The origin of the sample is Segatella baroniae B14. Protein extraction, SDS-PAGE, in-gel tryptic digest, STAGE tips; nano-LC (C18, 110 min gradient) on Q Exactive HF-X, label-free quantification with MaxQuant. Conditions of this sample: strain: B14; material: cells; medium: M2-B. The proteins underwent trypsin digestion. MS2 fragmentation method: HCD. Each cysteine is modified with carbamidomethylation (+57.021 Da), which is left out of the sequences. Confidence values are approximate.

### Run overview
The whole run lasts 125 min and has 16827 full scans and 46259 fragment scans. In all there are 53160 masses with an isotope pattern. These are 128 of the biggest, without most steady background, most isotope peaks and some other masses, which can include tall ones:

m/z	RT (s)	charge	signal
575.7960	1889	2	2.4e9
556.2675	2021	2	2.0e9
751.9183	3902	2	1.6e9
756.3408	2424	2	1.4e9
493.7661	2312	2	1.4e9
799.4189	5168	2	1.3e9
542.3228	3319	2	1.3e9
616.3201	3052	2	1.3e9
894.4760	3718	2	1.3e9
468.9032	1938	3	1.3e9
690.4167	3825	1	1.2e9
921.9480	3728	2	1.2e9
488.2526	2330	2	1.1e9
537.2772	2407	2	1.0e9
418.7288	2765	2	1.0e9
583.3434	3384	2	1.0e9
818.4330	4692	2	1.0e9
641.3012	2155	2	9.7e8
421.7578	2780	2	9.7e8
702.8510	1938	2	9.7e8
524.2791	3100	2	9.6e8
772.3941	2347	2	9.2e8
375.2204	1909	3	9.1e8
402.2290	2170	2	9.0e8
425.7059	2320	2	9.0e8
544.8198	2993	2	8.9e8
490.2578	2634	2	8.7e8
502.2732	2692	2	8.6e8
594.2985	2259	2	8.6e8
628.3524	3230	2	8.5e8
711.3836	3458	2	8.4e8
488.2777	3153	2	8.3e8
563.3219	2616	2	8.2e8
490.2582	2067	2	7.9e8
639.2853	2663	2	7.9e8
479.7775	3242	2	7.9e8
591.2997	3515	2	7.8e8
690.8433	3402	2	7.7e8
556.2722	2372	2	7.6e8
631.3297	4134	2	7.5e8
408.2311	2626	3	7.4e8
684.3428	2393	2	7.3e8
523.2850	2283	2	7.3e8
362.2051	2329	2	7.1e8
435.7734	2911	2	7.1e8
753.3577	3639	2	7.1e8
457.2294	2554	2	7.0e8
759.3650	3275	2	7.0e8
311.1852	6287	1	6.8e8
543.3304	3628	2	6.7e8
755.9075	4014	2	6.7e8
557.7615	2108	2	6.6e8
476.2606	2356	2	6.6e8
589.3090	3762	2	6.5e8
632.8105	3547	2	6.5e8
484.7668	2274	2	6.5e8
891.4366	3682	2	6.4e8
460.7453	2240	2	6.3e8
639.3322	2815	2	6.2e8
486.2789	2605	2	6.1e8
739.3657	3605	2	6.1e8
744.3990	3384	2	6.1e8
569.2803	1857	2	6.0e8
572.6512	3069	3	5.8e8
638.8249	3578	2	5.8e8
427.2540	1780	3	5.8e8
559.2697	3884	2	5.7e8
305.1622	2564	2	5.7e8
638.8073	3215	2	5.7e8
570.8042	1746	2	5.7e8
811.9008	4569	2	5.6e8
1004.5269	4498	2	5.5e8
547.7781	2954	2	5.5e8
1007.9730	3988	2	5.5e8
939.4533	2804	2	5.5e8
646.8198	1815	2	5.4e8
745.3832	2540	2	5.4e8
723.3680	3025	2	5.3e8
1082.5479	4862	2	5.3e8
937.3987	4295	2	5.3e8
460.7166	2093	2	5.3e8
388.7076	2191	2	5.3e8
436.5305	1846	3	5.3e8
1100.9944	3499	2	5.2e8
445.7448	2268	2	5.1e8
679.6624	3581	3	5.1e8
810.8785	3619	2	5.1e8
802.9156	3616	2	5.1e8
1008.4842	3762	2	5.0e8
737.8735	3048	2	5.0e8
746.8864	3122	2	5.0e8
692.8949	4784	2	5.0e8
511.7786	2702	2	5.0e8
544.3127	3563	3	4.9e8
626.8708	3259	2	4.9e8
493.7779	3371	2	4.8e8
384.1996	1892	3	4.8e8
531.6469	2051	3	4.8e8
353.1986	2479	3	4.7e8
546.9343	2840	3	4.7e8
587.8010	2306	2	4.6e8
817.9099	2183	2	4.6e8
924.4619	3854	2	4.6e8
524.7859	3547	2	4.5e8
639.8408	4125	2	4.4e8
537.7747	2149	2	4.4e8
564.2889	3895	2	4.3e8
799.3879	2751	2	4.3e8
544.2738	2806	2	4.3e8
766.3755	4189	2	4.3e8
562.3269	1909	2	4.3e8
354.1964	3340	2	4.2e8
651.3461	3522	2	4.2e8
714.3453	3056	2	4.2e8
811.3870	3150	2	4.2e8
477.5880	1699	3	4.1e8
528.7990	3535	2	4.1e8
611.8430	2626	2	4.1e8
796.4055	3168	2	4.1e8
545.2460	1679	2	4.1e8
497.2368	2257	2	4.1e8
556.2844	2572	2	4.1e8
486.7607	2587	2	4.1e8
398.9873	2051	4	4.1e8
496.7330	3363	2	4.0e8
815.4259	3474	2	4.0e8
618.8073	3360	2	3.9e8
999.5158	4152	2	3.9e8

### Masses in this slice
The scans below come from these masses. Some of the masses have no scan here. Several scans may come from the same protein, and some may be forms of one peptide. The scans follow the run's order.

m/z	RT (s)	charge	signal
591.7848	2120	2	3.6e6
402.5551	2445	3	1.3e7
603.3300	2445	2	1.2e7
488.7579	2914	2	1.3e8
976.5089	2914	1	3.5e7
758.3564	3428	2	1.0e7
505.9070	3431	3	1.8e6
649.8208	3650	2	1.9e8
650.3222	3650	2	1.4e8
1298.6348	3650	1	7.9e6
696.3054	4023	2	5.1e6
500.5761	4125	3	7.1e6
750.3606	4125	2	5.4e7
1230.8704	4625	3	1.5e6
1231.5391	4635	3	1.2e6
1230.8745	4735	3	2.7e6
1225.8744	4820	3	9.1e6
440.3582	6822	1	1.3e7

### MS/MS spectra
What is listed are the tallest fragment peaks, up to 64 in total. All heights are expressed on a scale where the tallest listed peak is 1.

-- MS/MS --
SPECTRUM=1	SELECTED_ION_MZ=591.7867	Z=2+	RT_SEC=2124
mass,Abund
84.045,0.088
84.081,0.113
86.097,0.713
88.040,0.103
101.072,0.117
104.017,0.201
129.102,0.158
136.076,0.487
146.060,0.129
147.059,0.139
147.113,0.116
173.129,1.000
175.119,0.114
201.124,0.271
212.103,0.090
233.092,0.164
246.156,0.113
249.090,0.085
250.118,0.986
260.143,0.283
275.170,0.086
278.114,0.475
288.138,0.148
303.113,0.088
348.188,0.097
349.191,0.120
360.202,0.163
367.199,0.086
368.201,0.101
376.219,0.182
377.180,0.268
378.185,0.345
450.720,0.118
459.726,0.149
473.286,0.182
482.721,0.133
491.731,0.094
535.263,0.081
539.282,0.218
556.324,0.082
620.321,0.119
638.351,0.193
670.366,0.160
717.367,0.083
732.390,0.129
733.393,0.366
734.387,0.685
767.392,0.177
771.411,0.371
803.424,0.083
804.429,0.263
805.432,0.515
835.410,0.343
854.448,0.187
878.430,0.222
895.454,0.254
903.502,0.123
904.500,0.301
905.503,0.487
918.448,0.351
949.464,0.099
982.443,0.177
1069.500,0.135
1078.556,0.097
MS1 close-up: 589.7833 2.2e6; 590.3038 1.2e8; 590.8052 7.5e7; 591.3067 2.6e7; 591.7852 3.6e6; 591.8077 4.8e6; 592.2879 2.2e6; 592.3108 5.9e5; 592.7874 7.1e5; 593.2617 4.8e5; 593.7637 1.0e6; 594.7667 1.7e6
Annotated peaks:
ion	m/z
L/I immonium	86.097
a2	173.129
y1	175.119
b2	201.124
y2	246.156
y3	360.202
y8-CH4SO++	459.726
y4	473.286
y8-H2O++	482.721
y8++	491.731
y5-CH4SO	556.324
y5	620.321
y6-CH4SO	670.366
y7-CH4SO	771.411
y7	835.410
y8-CH4SO	918.448
y8	982.443
Best candidate: SIM[Oxidation]TNM[Oxidation]LNAR
Posterior probability: 90%
Probable second peptide in the scan: NYVAPTSVSNK/2 at m/z 590.30, with y1 147.113, b2 278.114, y3 348.188, b3 377.180, y7 732.390, y8 803.424

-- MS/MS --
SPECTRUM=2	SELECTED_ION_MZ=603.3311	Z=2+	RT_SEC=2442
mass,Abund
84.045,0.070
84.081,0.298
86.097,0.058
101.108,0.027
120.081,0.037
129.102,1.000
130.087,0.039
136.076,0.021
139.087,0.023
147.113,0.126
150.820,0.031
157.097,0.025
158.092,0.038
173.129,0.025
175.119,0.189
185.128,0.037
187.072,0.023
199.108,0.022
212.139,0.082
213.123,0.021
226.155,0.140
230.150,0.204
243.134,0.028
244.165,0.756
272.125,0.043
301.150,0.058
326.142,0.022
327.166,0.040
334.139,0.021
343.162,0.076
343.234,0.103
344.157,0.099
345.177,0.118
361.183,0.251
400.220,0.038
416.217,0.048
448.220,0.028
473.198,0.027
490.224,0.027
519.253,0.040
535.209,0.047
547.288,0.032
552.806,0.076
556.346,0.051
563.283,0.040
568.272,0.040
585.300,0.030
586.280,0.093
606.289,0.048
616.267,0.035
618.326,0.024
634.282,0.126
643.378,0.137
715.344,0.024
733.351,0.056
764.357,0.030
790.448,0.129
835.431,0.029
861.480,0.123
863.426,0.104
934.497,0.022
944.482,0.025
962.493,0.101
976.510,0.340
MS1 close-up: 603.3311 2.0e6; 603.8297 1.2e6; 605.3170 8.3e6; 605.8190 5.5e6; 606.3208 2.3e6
Annotated peaks:
ion	m/z
K-NH3 immonium	84.081
K immonium	101.108
F immonium	120.081
y1-H2O	129.102
y1-NH3	130.087
y1	147.113
int GV	157.097
int DA	187.072
b2-H2O	212.139
b2-NH3	213.123
y2-H2O	226.155
b2	230.150
y2	244.165
int SGGV	301.150
b3-H2O	327.166
int DAF	334.139
y3	343.234
b3	345.177
b4	416.217
y11++	552.806
y6	556.346
b5	563.283
y7	643.378
b8	764.357
y8	790.448
a9	835.431
y9	861.480
b9	863.426
a10	934.497
b10-H2O	944.482
b10	962.493
y10	976.510
Best candidate: TKDAFSGGVVPK
Posterior probability: 99%

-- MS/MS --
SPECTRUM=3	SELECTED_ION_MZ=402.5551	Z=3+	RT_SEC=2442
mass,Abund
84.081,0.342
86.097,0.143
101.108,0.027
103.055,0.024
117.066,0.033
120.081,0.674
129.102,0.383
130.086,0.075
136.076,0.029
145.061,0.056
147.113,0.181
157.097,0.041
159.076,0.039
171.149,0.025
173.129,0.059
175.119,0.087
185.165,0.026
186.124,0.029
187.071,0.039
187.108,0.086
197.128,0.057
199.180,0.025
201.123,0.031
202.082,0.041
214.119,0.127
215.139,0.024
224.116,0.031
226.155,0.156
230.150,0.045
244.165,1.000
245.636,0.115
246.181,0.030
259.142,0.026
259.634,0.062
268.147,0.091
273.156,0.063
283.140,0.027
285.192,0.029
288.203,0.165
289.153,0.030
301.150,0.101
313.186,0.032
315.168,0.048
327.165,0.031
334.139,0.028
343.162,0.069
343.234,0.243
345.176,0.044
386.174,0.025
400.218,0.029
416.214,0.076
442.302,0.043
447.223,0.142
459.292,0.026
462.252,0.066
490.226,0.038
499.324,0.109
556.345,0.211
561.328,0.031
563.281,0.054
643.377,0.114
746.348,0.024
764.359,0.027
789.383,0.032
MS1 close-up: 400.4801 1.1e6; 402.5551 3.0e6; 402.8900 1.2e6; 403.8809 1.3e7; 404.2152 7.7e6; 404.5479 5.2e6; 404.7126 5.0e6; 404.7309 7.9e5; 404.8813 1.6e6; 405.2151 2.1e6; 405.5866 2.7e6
The same neutral mass as scan 2, at another charge and at about the same time. Shared peaks include that scan's b4, b5, b8, y1, y2, y3, y6 and y7.
Annotated peaks:
ion	m/z
K-NH3 immonium	84.081
K immonium	101.108
int SG-CO	117.066
F immonium	120.081
y1-H2O	129.102
y1-NH3	130.086
int SG	145.061
y1	147.113
int GV	157.097
int DA-CO	159.076
int DA	187.071
int VP	197.128
int SGG	202.082
int GGV	214.119
y2-H2O	226.155
b2	230.150
y2	244.165
int SGGV	301.150
y7-H2O++	313.186
int KDA	315.168
b3-H2O	327.165
int DAF	334.139
y3	343.234
b3	345.176
b4	416.214
y4	442.302
y5	499.324
y6	556.345
b5	563.281
y7	643.377
b8-H2O	746.348
b8	764.359
Best candidate: TKDAFSGGVVPK
Posterior probability: 99%

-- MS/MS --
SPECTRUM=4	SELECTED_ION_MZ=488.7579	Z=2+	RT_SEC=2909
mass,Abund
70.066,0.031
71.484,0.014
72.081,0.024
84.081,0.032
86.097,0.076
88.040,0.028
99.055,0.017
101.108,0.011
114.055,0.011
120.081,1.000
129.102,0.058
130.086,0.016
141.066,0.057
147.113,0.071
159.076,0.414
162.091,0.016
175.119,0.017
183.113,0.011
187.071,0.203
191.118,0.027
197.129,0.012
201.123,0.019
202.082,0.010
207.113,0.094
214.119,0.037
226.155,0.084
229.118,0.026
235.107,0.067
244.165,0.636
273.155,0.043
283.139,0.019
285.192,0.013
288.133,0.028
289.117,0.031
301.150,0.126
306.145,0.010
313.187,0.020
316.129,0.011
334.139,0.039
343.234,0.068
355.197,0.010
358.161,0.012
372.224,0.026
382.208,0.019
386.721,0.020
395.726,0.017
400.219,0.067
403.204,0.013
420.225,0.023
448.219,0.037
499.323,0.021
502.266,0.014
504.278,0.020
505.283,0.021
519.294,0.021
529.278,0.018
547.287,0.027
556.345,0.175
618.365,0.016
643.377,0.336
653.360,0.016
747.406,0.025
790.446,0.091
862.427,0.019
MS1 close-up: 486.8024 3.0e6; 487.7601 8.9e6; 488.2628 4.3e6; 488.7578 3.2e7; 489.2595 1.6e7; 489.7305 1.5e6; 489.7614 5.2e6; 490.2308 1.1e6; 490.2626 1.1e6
Relative to scan 3, the neutral mass is about 229.14 Da lighter. Recurring here: scan 3's y1, y2, y3, y5, y6 and y7. Moved by the same mass: that scan's b4 to 187.071 (b2 here), b5 to 334.139 (b3 here).
Annotated peaks:
ion	m/z
P immonium	70.066
V immonium	72.081
K-NH3 immonium	84.081
a1	88.040
K immonium	101.108
F immonium	120.081
y1-H2O	129.102
y1-NH3	130.086
y1	147.113
a2	159.076
b2	187.071
int VP	197.129
int SGG	202.082
int FS-CO	207.113
int GGV	214.119
y2-H2O	226.155
int FS	235.107
y2	244.165
int SGGV	301.150
a3	306.145
y7-H2O++	313.187
b3-H2O	316.129
b3	334.139
y3	343.234
y8-H2O++	386.721
y8++	395.726
y5	499.323
y6	556.345
y7	643.377
y8	790.446
Best candidate: DAFSGGVVPK
Posterior probability: 99%

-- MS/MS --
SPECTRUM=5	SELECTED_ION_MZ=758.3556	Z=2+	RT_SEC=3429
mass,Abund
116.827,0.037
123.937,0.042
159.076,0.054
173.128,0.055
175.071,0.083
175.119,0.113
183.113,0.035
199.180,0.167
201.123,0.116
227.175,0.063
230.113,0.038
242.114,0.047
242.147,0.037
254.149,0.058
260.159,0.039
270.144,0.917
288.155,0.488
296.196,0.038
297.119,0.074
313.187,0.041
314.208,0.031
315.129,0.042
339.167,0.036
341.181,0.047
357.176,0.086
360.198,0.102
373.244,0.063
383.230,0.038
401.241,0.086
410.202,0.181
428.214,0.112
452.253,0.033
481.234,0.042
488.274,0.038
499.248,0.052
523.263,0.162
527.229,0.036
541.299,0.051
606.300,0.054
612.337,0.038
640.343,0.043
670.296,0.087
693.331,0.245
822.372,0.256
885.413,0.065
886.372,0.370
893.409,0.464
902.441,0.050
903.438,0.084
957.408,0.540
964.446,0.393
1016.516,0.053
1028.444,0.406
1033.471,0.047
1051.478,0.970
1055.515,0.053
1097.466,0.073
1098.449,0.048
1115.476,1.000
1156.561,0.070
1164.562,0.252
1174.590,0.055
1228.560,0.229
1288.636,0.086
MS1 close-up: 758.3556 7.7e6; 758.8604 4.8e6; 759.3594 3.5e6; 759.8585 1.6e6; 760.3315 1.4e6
Annotated peaks:
ion	m/z
int SA	159.076
int SI-CO	173.128
b2	175.071
y1	175.119
int SI-H2O	183.113
int II-CO	199.180
int SI	201.123
int II	227.175
int SAA	230.113
a3	260.159
b3-H2O	270.144
b3	288.155
int SII-H2O	296.196
int SII	314.208
y3	360.198
a4	373.244
b4-H2O	383.230
b4	401.241
b5	488.274
y4	523.263
b6-H2O	541.299
y5-CH4SO	606.300
b7-H2O	612.337
y5	670.296
y6-CH4SO	693.331
y7-CH4SO	822.372
y7	886.372
y8-CH4SO	893.409
y8	957.408
y9-CH4SO	964.446
y9	1028.444
y10-CH4SO	1051.478
y10-H2O	1097.466
y10-NH3	1098.449
y10	1115.476
y11-CH4SO	1164.562
y11	1228.560
Best candidate: SSIISAAESM[Oxidation]YANR
Posterior probability: 99%

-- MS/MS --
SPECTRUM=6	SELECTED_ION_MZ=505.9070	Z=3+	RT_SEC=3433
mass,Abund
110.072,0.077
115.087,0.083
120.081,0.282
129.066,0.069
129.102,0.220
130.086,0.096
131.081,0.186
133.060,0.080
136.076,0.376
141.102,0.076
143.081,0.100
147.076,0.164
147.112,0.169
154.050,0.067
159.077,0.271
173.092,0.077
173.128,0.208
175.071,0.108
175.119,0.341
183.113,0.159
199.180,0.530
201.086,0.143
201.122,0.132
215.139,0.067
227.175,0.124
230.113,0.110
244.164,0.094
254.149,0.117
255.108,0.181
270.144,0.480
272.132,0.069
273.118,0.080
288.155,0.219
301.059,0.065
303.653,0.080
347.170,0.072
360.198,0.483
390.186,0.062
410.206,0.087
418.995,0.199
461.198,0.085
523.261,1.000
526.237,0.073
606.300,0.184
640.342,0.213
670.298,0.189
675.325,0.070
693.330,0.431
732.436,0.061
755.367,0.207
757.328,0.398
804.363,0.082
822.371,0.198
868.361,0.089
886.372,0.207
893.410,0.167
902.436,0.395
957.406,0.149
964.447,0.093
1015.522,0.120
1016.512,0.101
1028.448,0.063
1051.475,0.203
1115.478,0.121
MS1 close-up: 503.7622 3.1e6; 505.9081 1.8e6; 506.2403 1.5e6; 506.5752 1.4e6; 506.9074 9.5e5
The same neutral mass as scan 5, at another charge and at about the same time. Recurring here: that scan's y1, y3, y4, y5, y7, y8, y9 and y10.
Annotated peaks:
ion	m/z
Y immonium	136.076
a2	147.076
b2	175.071
y1	175.119
int SAA	230.113
b3-H2O	270.144
y2-NH3	272.132
b3	288.155
y3	360.198
y4	523.261
y5-CH4SO	606.300
y5	670.298
y6-CH4SO	693.330
y6	757.328
y7-CH4SO	822.371
y7-H2O	868.361
y7	886.372
y8-CH4SO	893.410
y8	957.406
y9-CH4SO	964.447
y9	1028.448
y10-CH4SO	1051.475
y10	1115.478
Best candidate: SSIISAAESM[Oxidation]YANR
Posterior probability: 99%
Probable second peptide in the scan: LINGTIFDSSYKR/3 at m/z 505.27, with b2 227.175, y5 640.342, y6 755.367, y7 902.436, y8 1015.522

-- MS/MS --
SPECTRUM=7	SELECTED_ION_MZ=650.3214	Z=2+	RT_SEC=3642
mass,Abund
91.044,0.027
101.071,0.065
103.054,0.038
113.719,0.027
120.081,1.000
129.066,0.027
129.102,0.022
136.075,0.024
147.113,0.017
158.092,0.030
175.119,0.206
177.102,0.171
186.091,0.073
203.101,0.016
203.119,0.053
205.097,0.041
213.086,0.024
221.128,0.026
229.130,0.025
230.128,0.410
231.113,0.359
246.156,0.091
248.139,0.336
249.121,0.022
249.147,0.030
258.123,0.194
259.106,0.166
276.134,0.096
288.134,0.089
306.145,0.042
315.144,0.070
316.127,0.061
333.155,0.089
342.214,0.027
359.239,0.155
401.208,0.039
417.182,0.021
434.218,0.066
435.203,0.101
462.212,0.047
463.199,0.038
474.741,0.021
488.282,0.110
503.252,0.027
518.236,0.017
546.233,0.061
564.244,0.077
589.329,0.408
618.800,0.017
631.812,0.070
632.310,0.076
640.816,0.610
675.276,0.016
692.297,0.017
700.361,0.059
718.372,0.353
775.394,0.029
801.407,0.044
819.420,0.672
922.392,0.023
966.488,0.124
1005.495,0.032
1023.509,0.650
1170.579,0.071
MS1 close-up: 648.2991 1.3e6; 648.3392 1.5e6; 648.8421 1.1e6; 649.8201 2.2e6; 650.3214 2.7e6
Annotated peaks:
ion	m/z
a1	101.071
F immonium	120.081
y1-NH3	158.092
y1	175.119
int FG-CO	177.102
int FG	205.097
int FT-CO	221.128
y2-NH3	229.130
int FT-H2O	231.113
y2	246.156
a2	248.139
int FT	249.121
b2-H2O	258.123
b2-NH3	259.106
b2	276.134
int GFT-H2O	288.134
int GFT	306.145
b3-H2O	315.144
b3-NH3	316.127
b3	333.155
y3-NH3	342.214
y3	359.239
y7-H2O++	401.208
b4-H2O	462.212
b4-NH3	463.199
y8-H2O++	474.741
y4	488.282
y9-H2O++	503.252
b5-NH3	564.244
y5	589.329
precursor-H2O++	640.816
b6-H2O	692.297
y6-H2O	700.361
y6	718.372
y7-H2O	801.407
y7	819.420
b8-H2O	922.392
y8	966.488
y9-H2O	1005.495
y9	1023.509
y10	1170.579
Best candidate: QFGFTETELAR via the M+1 peak
Posterior probability: 99%

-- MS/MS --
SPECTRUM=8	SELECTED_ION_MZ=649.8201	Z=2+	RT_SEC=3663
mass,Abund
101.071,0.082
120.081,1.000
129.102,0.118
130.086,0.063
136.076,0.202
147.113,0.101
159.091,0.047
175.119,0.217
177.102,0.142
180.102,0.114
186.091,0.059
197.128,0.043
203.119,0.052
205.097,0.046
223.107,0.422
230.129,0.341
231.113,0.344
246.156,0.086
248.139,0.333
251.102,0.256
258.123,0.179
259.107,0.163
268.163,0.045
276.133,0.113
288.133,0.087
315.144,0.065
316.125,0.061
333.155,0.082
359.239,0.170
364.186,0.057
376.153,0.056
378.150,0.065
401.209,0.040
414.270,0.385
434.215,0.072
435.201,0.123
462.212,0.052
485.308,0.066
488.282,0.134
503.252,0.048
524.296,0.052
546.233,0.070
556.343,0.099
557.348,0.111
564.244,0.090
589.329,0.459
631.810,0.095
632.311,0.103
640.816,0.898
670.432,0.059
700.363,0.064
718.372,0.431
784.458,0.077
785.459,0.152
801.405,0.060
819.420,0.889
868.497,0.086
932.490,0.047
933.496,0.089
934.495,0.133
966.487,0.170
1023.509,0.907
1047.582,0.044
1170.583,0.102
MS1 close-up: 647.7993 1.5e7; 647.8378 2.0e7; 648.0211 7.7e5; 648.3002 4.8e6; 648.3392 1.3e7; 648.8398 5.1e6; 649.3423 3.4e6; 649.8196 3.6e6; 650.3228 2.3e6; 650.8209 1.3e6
Annotated peaks:
ion	m/z
a1	101.071
F immonium	120.081
y1	175.119
int FG-CO	177.102
int FG	205.097
y2	246.156
a2	248.139
b2-H2O	258.123
b2-NH3	259.107
b2	276.133
b3-H2O	315.144
b3-NH3	316.125
b3	333.155
y3	359.239
y7-H2O++	401.209
b4-H2O	462.212
y4	488.282
y9-H2O++	503.252
b5-NH3	564.244
y5	589.329
precursor-H2O++	640.816
y6-H2O	700.363
y6	718.372
y7-H2O	801.405
y7	819.420
y8	966.487
y9	1023.509
y10	1170.583
Best candidate: QFGFTETELAR
Posterior probability: 99%

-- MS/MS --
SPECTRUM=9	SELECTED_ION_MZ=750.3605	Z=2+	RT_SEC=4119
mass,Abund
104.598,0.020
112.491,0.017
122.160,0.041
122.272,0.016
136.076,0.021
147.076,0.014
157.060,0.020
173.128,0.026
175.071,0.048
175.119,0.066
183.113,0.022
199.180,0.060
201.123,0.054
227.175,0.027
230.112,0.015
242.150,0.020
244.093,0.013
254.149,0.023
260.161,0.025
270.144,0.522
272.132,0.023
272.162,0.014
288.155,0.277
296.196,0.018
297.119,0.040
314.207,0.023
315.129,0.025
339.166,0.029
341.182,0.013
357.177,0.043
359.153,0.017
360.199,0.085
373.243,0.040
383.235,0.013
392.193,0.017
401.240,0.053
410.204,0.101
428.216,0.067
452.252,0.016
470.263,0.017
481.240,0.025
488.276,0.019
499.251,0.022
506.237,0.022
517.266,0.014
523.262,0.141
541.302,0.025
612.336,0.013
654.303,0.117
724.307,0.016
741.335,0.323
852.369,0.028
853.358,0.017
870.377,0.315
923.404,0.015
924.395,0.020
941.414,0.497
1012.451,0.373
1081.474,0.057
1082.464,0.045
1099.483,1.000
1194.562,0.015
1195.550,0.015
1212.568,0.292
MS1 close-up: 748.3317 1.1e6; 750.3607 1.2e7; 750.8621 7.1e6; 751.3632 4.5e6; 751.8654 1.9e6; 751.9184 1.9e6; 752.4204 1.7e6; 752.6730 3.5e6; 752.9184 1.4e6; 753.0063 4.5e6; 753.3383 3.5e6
Relative to scan 5, the neutral mass is about 15.99 Da lighter. Shared peaks include scan 5's b2, b3, b4, b5, y1, y3 and y4. Moved by the same mass: scan 5's y5 to 654.303, y7 to 870.377, y8 to 941.414, y9 to 1012.451, y10 to 1099.483.
Annotated peaks:
ion	m/z
Y immonium	136.076
a2	147.076
b2-H2O	157.060
int SI-CO	173.128
b2	175.071
y1	175.119
int SI-H2O	183.113
int II-CO	199.180
int SI	201.123
int II	227.175
int SAA	230.112
int ISA-H2O	254.149
a3	260.161
b3-H2O	270.144
y2-NH3	272.132
int ISA	272.162
b3	288.155
int SII-H2O	296.196
int SII	314.207
int SAAE	359.153
y3	360.199
a4	373.243
b4	401.240
b5-H2O	470.263
b5	488.276
y4-NH3	506.237
y4	523.262
b6-H2O	541.302
b7-H2O	612.336
y5	654.303
y6-NH3	724.307
y6	741.335
y7-H2O	852.369
y7-NH3	853.358
y7	870.377
y8-H2O	923.404
y8-NH3	924.395
y8	941.414
y9	1012.451
y10-H2O	1081.474
y10-NH3	1082.464
y10	1099.483
y11-H2O	1194.562
y11-NH3	1195.550
y11	1212.568
Best candidate: SSIISAAESMYANR
Posterior probability: 99%

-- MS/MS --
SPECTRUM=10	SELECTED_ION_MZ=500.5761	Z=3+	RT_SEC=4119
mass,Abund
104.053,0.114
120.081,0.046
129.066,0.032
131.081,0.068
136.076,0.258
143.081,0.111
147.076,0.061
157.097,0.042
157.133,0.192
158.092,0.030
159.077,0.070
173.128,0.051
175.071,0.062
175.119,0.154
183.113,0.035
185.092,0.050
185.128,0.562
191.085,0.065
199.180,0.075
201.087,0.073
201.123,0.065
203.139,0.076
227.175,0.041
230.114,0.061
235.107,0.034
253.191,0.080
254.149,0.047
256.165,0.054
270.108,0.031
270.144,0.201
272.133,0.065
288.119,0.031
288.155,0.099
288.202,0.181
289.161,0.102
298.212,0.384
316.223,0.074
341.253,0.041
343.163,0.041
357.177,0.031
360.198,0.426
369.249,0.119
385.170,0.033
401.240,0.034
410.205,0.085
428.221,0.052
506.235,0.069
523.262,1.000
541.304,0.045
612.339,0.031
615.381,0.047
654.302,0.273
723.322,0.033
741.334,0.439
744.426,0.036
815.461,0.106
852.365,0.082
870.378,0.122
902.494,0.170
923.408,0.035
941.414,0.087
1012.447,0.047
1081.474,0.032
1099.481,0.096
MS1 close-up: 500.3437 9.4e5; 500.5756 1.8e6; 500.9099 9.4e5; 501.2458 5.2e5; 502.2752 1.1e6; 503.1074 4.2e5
Same neutral mass as scan 9, in a different charge state and at about the same time. Shared peaks include scan 9's y3, y4, y5, y6, y7, y8, y9 and y10.
Annotated peaks:
ion	m/z
M immonium	104.053
int SA-CO	131.081
Y immonium	136.076
int AA	143.081
a2	147.076
y1-NH3	158.092
int SA	159.077
int SI-CO	173.128
b2	175.071
y1	175.119
int SI-H2O	183.113
int II-CO	199.180
int AE	201.087
int SI	201.123
int II	227.175
int SAA	230.114
int YA	235.107
int AES-H2O	270.108
b3-H2O	270.144
y2-NH3	272.133
int AES	288.119
b3	288.155
y2	289.161
y3	360.198
b4	401.240
y4-NH3	506.235
y4	523.262
b7-H2O	612.339
y5	654.302
y6-H2O	723.322
y6	741.334
y7-H2O	852.365
y7	870.378
y8-H2O	923.408
y8	941.414
y9	1012.447
y10-H2O	1081.474
y10	1099.481
Best candidate: SSIISAAESMYANR
Posterior probability: 99%

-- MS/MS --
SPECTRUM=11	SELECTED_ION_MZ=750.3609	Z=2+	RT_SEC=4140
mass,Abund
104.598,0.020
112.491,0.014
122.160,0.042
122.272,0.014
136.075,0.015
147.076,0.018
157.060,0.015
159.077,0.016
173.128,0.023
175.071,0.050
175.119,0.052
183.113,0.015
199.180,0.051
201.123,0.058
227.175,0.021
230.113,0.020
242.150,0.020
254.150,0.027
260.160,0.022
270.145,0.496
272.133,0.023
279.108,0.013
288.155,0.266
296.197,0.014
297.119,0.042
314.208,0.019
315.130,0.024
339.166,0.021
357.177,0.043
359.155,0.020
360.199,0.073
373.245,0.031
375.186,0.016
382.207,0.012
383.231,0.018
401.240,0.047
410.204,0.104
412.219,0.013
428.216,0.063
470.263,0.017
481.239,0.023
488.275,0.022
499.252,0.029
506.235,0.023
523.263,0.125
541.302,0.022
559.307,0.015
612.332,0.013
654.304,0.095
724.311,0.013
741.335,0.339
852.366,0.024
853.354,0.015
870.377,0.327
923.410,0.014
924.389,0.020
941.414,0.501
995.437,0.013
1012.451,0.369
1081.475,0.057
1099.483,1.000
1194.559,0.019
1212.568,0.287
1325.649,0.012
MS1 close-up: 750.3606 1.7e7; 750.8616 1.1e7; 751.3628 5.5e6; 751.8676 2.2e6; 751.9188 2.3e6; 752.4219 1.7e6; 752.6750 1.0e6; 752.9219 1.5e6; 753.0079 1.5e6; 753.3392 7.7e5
The same neutral mass as scan 10, in a different charge state and at about the same time. Recurring here: that scan's y3, y4, y5, y6, y7, y8, y9 and y10.
Annotated peaks:
ion	m/z
Y immonium	136.075
a2	147.076
b2-H2O	157.060
int SA	159.077
int SI-CO	173.128
b2	175.071
y1	175.119
int SI-H2O	183.113
int II-CO	199.180
int SI	201.123
int II	227.175
int SAA	230.113
a3	260.160
b3-H2O	270.145
y2-NH3	272.133
b3	288.155
int SII-H2O	296.197
int SII	314.208
int SAAE	359.155
y3	360.199
a4	373.245
b4-H2O	383.231
b4	401.240
b5-H2O	470.263
b5	488.275
y4-NH3	506.235
y4	523.263
b6-H2O	541.302
b6	559.307
b7-H2O	612.332
y5	654.304
y6-NH3	724.311
y6	741.335
y7-H2O	852.366
y7-NH3	853.354
y7	870.377
y8-H2O	923.410
y8-NH3	924.389
y8	941.414
y9	1012.451
y10-H2O	1081.475
y10	1099.483
y11-H2O	1194.559
y11	1212.568
y12	1325.649
Best candidate: SSIISAAESMYANR
Posterior probability: 99%

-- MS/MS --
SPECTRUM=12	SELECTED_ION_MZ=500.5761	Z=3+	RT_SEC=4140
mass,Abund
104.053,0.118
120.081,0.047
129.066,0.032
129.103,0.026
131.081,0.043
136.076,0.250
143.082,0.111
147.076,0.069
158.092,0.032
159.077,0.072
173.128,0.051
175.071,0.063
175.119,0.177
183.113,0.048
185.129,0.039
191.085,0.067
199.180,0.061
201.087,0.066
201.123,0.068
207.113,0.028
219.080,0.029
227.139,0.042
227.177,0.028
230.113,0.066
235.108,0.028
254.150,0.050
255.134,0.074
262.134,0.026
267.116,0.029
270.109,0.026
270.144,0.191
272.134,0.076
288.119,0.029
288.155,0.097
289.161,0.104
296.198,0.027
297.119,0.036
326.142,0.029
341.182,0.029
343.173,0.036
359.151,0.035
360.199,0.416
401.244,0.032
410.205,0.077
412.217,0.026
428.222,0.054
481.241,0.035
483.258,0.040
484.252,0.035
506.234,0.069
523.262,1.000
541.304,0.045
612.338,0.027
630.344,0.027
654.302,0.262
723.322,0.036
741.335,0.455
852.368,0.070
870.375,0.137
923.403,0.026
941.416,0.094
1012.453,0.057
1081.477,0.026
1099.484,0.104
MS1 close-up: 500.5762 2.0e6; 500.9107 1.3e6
The same precursor as scan 10 and at about the same time. Shared peaks include that scan's y3, y4, y5, y6, y7, y8, y9 and y10.
Annotated peaks:
ion	m/z
M immonium	104.053
int SA-CO	131.081
Y immonium	136.076
int AA	143.082
a2	147.076
y1-NH3	158.092
int SA	159.077
int SI-CO	173.128
b2	175.071
y1	175.119
int SI-H2O	183.113
int SM-CO	191.085
int II-CO	199.180
int AE	201.087
int SI	201.123
int YA-CO	207.113
int SM	219.080
int II	227.177
int SAA	230.113
int YA	235.108
y4++	262.134
int AES-H2O	270.109
b3-H2O	270.144
y2-NH3	272.134
int AES	288.119
b3	288.155
y2	289.161
y3-NH3	343.173
y3	360.199
y4-NH3	506.234
y4	523.262
b7-H2O	612.338
b7	630.344
y5	654.302
y6-H2O	723.322
y6	741.335
y7-H2O	852.368
y7	870.375
y8-H2O	923.403
y8	941.416
y9	1012.453
y10-H2O	1081.477
y10	1099.484
Best candidate: SSIISAAESMYANR
Posterior probability: 99%

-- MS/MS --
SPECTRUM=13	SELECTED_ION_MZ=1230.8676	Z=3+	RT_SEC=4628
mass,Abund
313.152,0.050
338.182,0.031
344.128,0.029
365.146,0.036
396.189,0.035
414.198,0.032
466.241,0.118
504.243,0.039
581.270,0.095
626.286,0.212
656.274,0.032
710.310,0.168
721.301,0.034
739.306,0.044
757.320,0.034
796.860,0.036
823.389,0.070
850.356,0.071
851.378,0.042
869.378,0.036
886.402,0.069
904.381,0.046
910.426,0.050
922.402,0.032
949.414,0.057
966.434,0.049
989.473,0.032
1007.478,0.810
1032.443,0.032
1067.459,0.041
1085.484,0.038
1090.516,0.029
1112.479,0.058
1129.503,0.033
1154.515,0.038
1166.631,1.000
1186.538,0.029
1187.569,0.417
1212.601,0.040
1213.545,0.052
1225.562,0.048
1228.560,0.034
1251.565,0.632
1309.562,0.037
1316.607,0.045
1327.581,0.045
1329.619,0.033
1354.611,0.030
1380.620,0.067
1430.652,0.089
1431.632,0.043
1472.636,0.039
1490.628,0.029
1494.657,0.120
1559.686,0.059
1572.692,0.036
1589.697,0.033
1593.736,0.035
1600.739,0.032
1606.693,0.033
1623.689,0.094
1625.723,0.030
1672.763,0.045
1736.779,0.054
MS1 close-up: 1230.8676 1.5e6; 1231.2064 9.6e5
Annotated peaks:
ion	m/z
int TPN	313.152
y2	338.182
b3-H2O	344.128
int TPNT	414.198
y3	466.241
y8++	504.243
y4	581.270
y10++	626.286
b6-H2O	656.274
y5	710.310
b7-H2O	757.320
y6	823.389
b8-H2O	904.381
y7	910.426
b8	922.402
y8-H2O	989.473
y8	1007.478
b9-H2O	1067.459
y9-CH4SO	1090.516
y9	1154.515
y10-CH4SO	1187.569
y10	1251.565
b11-H2O	1309.562
y11-CH4SO	1316.607
y11	1380.620
y12-CH4SO	1430.652
b12	1490.628
y12	1494.657
y25++	1559.686
b13	1589.697
y13	1623.689
y14	1736.779
Best candidate: EMTPNTTFYNQYVSN[Deamidated]YLENEPM[Oxidation]PSIEDQYR
Posterior probability: 75%
Other contenders: EMTPNTTFYNQYVSNYLENEPM[Oxidation]PSIEDQYR via the M+1 peak (15%)
Either deamidation, or the instrument picked a heavier isotope.

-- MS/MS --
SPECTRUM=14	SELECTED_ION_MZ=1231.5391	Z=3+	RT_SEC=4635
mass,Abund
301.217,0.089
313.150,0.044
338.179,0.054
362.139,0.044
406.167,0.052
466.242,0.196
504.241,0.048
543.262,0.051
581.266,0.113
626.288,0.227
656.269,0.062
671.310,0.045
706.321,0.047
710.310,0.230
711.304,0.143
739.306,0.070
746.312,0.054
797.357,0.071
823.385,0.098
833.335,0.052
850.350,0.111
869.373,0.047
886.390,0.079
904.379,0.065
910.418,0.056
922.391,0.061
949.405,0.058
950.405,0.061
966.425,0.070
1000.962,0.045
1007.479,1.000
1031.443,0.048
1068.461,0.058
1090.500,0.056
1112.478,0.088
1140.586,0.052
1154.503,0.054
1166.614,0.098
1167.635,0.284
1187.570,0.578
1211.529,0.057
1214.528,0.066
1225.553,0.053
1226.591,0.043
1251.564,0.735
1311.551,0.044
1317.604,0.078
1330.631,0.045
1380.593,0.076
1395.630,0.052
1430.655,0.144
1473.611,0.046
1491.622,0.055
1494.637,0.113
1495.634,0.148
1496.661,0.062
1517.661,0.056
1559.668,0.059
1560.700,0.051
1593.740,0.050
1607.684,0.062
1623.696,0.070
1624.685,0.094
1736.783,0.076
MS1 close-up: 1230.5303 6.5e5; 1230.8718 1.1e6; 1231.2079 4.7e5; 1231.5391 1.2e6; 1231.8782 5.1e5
Annotated peaks:
ion	m/z
int TPN	313.150
y2	338.179
b3	362.139
y3	466.242
y8++	504.241
y4	581.266
y10++	626.288
b6-H2O	656.269
y5	710.310
y12-NH3++	739.306
y6	823.385
b8-H2O	904.379
y7	910.418
b8	922.391
y8	1007.479
y9	1154.503
y10-CH4SO	1187.570
y10	1251.564
y11	1380.593
y12-CH4SO	1430.655
b12-H2O	1473.611
b12	1491.622
y12	1494.637
y12 13C	1495.634
y25++	1559.668
y26-H2O++	1607.684
y13	1623.696
y14	1736.783
Best candidate: EMTPNTTFYN[Deamidated]QYVSNYLENEPM[Oxidation]PSIEDQYR via the M+2 peak
Posterior probability: 55%
Other contenders: EMTPNTTFYNQYVSNYLENEPM[Oxidation]PSIEDQYR via the M+3 peak (15%); EMTPNTTFYNQ[Deamidated]YVSNYLENEPM[Oxidation]PSIEDQYR via the M+2 peak (10%); EMTPNTTFYNQYVSNYLEN[Deamidated]EPM[Oxidation]PSIEDQYR via the M+2 peak (5%)
Either deamidation, or the instrument picked a heavier isotope.

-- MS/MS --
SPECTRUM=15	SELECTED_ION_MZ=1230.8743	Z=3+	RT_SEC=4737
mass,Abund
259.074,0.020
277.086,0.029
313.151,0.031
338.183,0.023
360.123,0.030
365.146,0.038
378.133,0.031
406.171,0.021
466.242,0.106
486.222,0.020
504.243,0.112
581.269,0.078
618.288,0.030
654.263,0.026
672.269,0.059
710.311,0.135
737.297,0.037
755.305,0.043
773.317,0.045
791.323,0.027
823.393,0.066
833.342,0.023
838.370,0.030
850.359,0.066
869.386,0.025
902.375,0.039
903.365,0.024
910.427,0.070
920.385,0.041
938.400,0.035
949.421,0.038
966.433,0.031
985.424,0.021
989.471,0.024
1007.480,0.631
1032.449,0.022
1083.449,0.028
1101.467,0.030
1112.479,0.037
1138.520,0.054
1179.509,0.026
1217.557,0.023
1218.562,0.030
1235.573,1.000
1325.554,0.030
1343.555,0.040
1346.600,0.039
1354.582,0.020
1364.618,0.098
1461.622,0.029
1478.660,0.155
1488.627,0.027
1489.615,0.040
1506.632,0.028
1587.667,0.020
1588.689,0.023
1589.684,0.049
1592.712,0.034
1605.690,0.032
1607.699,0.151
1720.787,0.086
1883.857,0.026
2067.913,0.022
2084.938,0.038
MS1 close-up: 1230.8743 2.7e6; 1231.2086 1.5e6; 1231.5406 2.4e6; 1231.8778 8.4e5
Annotated peaks:
ion	m/z
b2-H2O	259.074
b2	277.086
int TPN	313.151
y2	338.183
b3-H2O	360.123
int SNY	365.146
b3	378.133
int YNQ	406.171
y3	466.242
int LENE	486.222
y8++	504.243
y4	581.269
y10++	618.288
b6-H2O	672.269
y5	710.311
b7-H2O	773.317
b7	791.323
y6	823.393
y7	910.427
b8-H2O	920.385
b8	938.400
y8-H2O	989.471
y8	1007.480
b9-H2O	1083.449
b9	1101.467
y9	1138.520
y10-H2O	1217.557
y10-H2O 13C	1218.562
y10	1235.573
b11-H2O	1325.554
b11	1343.555
y11-H2O	1346.600
y11	1364.618
y12-NH3	1461.622
y12	1478.660
b12	1506.632
b13-H2O	1587.667
y13-H2O	1589.684
b13	1605.690
y13	1607.699
y14	1720.787
y15	1883.857
y17-NH3	2067.913
y17	2084.938
Best candidate: EM[Oxidation]TPNTTFYNQYVSNYLENEPMPSIEDQYR via the M+1 peak
Posterior probability: 98%

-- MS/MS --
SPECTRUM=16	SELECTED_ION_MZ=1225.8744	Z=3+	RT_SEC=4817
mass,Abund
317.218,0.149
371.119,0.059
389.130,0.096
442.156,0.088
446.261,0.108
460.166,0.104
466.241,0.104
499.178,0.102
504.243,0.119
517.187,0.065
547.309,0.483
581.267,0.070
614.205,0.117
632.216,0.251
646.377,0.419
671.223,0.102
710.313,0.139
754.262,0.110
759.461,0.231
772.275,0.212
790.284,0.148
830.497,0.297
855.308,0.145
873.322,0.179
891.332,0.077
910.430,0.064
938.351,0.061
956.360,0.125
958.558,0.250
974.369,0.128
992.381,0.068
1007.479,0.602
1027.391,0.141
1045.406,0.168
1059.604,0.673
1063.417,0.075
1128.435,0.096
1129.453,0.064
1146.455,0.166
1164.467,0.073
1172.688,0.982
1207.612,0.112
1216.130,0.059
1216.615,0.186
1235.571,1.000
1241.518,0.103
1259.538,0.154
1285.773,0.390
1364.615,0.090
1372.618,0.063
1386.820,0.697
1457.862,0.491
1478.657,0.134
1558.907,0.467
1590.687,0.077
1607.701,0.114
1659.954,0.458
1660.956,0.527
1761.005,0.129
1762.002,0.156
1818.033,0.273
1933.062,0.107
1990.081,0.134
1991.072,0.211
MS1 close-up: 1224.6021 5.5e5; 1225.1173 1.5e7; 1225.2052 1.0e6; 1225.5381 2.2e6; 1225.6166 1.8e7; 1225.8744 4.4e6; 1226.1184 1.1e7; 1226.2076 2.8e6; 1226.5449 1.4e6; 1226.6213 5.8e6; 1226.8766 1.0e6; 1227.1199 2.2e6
Annotated peaks:
ion	m/z
y3	466.241
y8++	504.243
y4	581.267
y5	710.313
y7	910.430
y8	1007.479
y10	1235.571
y11	1364.615
y12	1478.657
y13-NH3	1590.687
y13	1607.701
Best candidate: EMTPNTTFYNQYVSNYLENEPMPSIEDQYR via the M+2 peak
Posterior probability: 65%
Other contenders: EMTPNTTFYN[Deamidated]QYVSNYLENEPMPSIEDQYR via the M+1 peak (10%); EMTPNTTFYNQYVSN[Deamidated]YLENEPMPSIEDQYR via the M+1 peak (5%); EMTPN[Deamidated]TTFYNQYVSNYLENEPMPSIEDQYR via the M+1 peak (5%)
Either deamidation, or the instrument picked a heavier isotope.

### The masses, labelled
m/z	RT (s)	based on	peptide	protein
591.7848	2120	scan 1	SIM[Oxidation]TNM[Oxidation]LNAR	Peptidase, M16 family (D8DZ96)
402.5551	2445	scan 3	TKDAFSGGVVPK	Peptidase, M16 family (D8DZ96)
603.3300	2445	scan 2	TKDAFSGGVVPK	Peptidase, M16 family (D8DZ96)
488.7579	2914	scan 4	DAFSGGVVPK	Peptidase, M16 family (D8DZ96)
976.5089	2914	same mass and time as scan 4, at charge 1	DAFSGGVVPK	Peptidase, M16 family (D8DZ96)
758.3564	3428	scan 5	SSIISAAESM[Oxidation]YANR	Peptidase, M16 family (D8DZ96)
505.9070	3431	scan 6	SSIISAAESM[Oxidation]YANR	Peptidase, M16 family (D8DZ96)
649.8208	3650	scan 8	QFGFTETELAR	Peptidase, M16 family (D8DZ96)
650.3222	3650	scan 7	QFGFTETELAR via the M+1 peak	Peptidase, M16 family (D8DZ96)
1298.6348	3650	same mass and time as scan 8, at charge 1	QFGFTETELAR	Peptidase, M16 family (D8DZ96)
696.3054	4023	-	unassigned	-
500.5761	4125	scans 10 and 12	SSIISAAESMYANR	Peptidase, M16 family (D8DZ96)
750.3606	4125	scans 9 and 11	SSIISAAESMYANR	Peptidase, M16 family (D8DZ96)
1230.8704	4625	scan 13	EMTPNTTFYNQYVSN[Deamidated]YLENEPM[Oxidation]PSIEDQYR (uncertain)	Peptidase, M16 family (D8DZ96)
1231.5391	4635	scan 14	EMTPNTTFYN[Deamidated]QYVSNYLENEPM[Oxidation]PSIEDQYR via the M+2 peak (uncertain)	Peptidase, M16 family (D8DZ96)
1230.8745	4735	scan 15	EM[Oxidation]TPNTTFYNQYVSNYLENEPMPSIEDQYR via the M+1 peak	Peptidase, M16 family (D8DZ96)
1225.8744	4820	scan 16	EMTPNTTFYNQYVSNYLENEPMPSIEDQYR via the M+2 peak (uncertain)	Peptidase, M16 family (D8DZ96)
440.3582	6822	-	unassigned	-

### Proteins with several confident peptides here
- Scans 1, 2, 3, 4, 5, 6, 7, 8, 9, 10, 11, 12, 13, 14, 15 and 16: 6 peptides of Peptidase, M16 family (PBR_1208, D8DZ96, Segatella baroniae). These scans cover residues 310-319, 346-357, 377-387 and 390-433 of its 942 residues.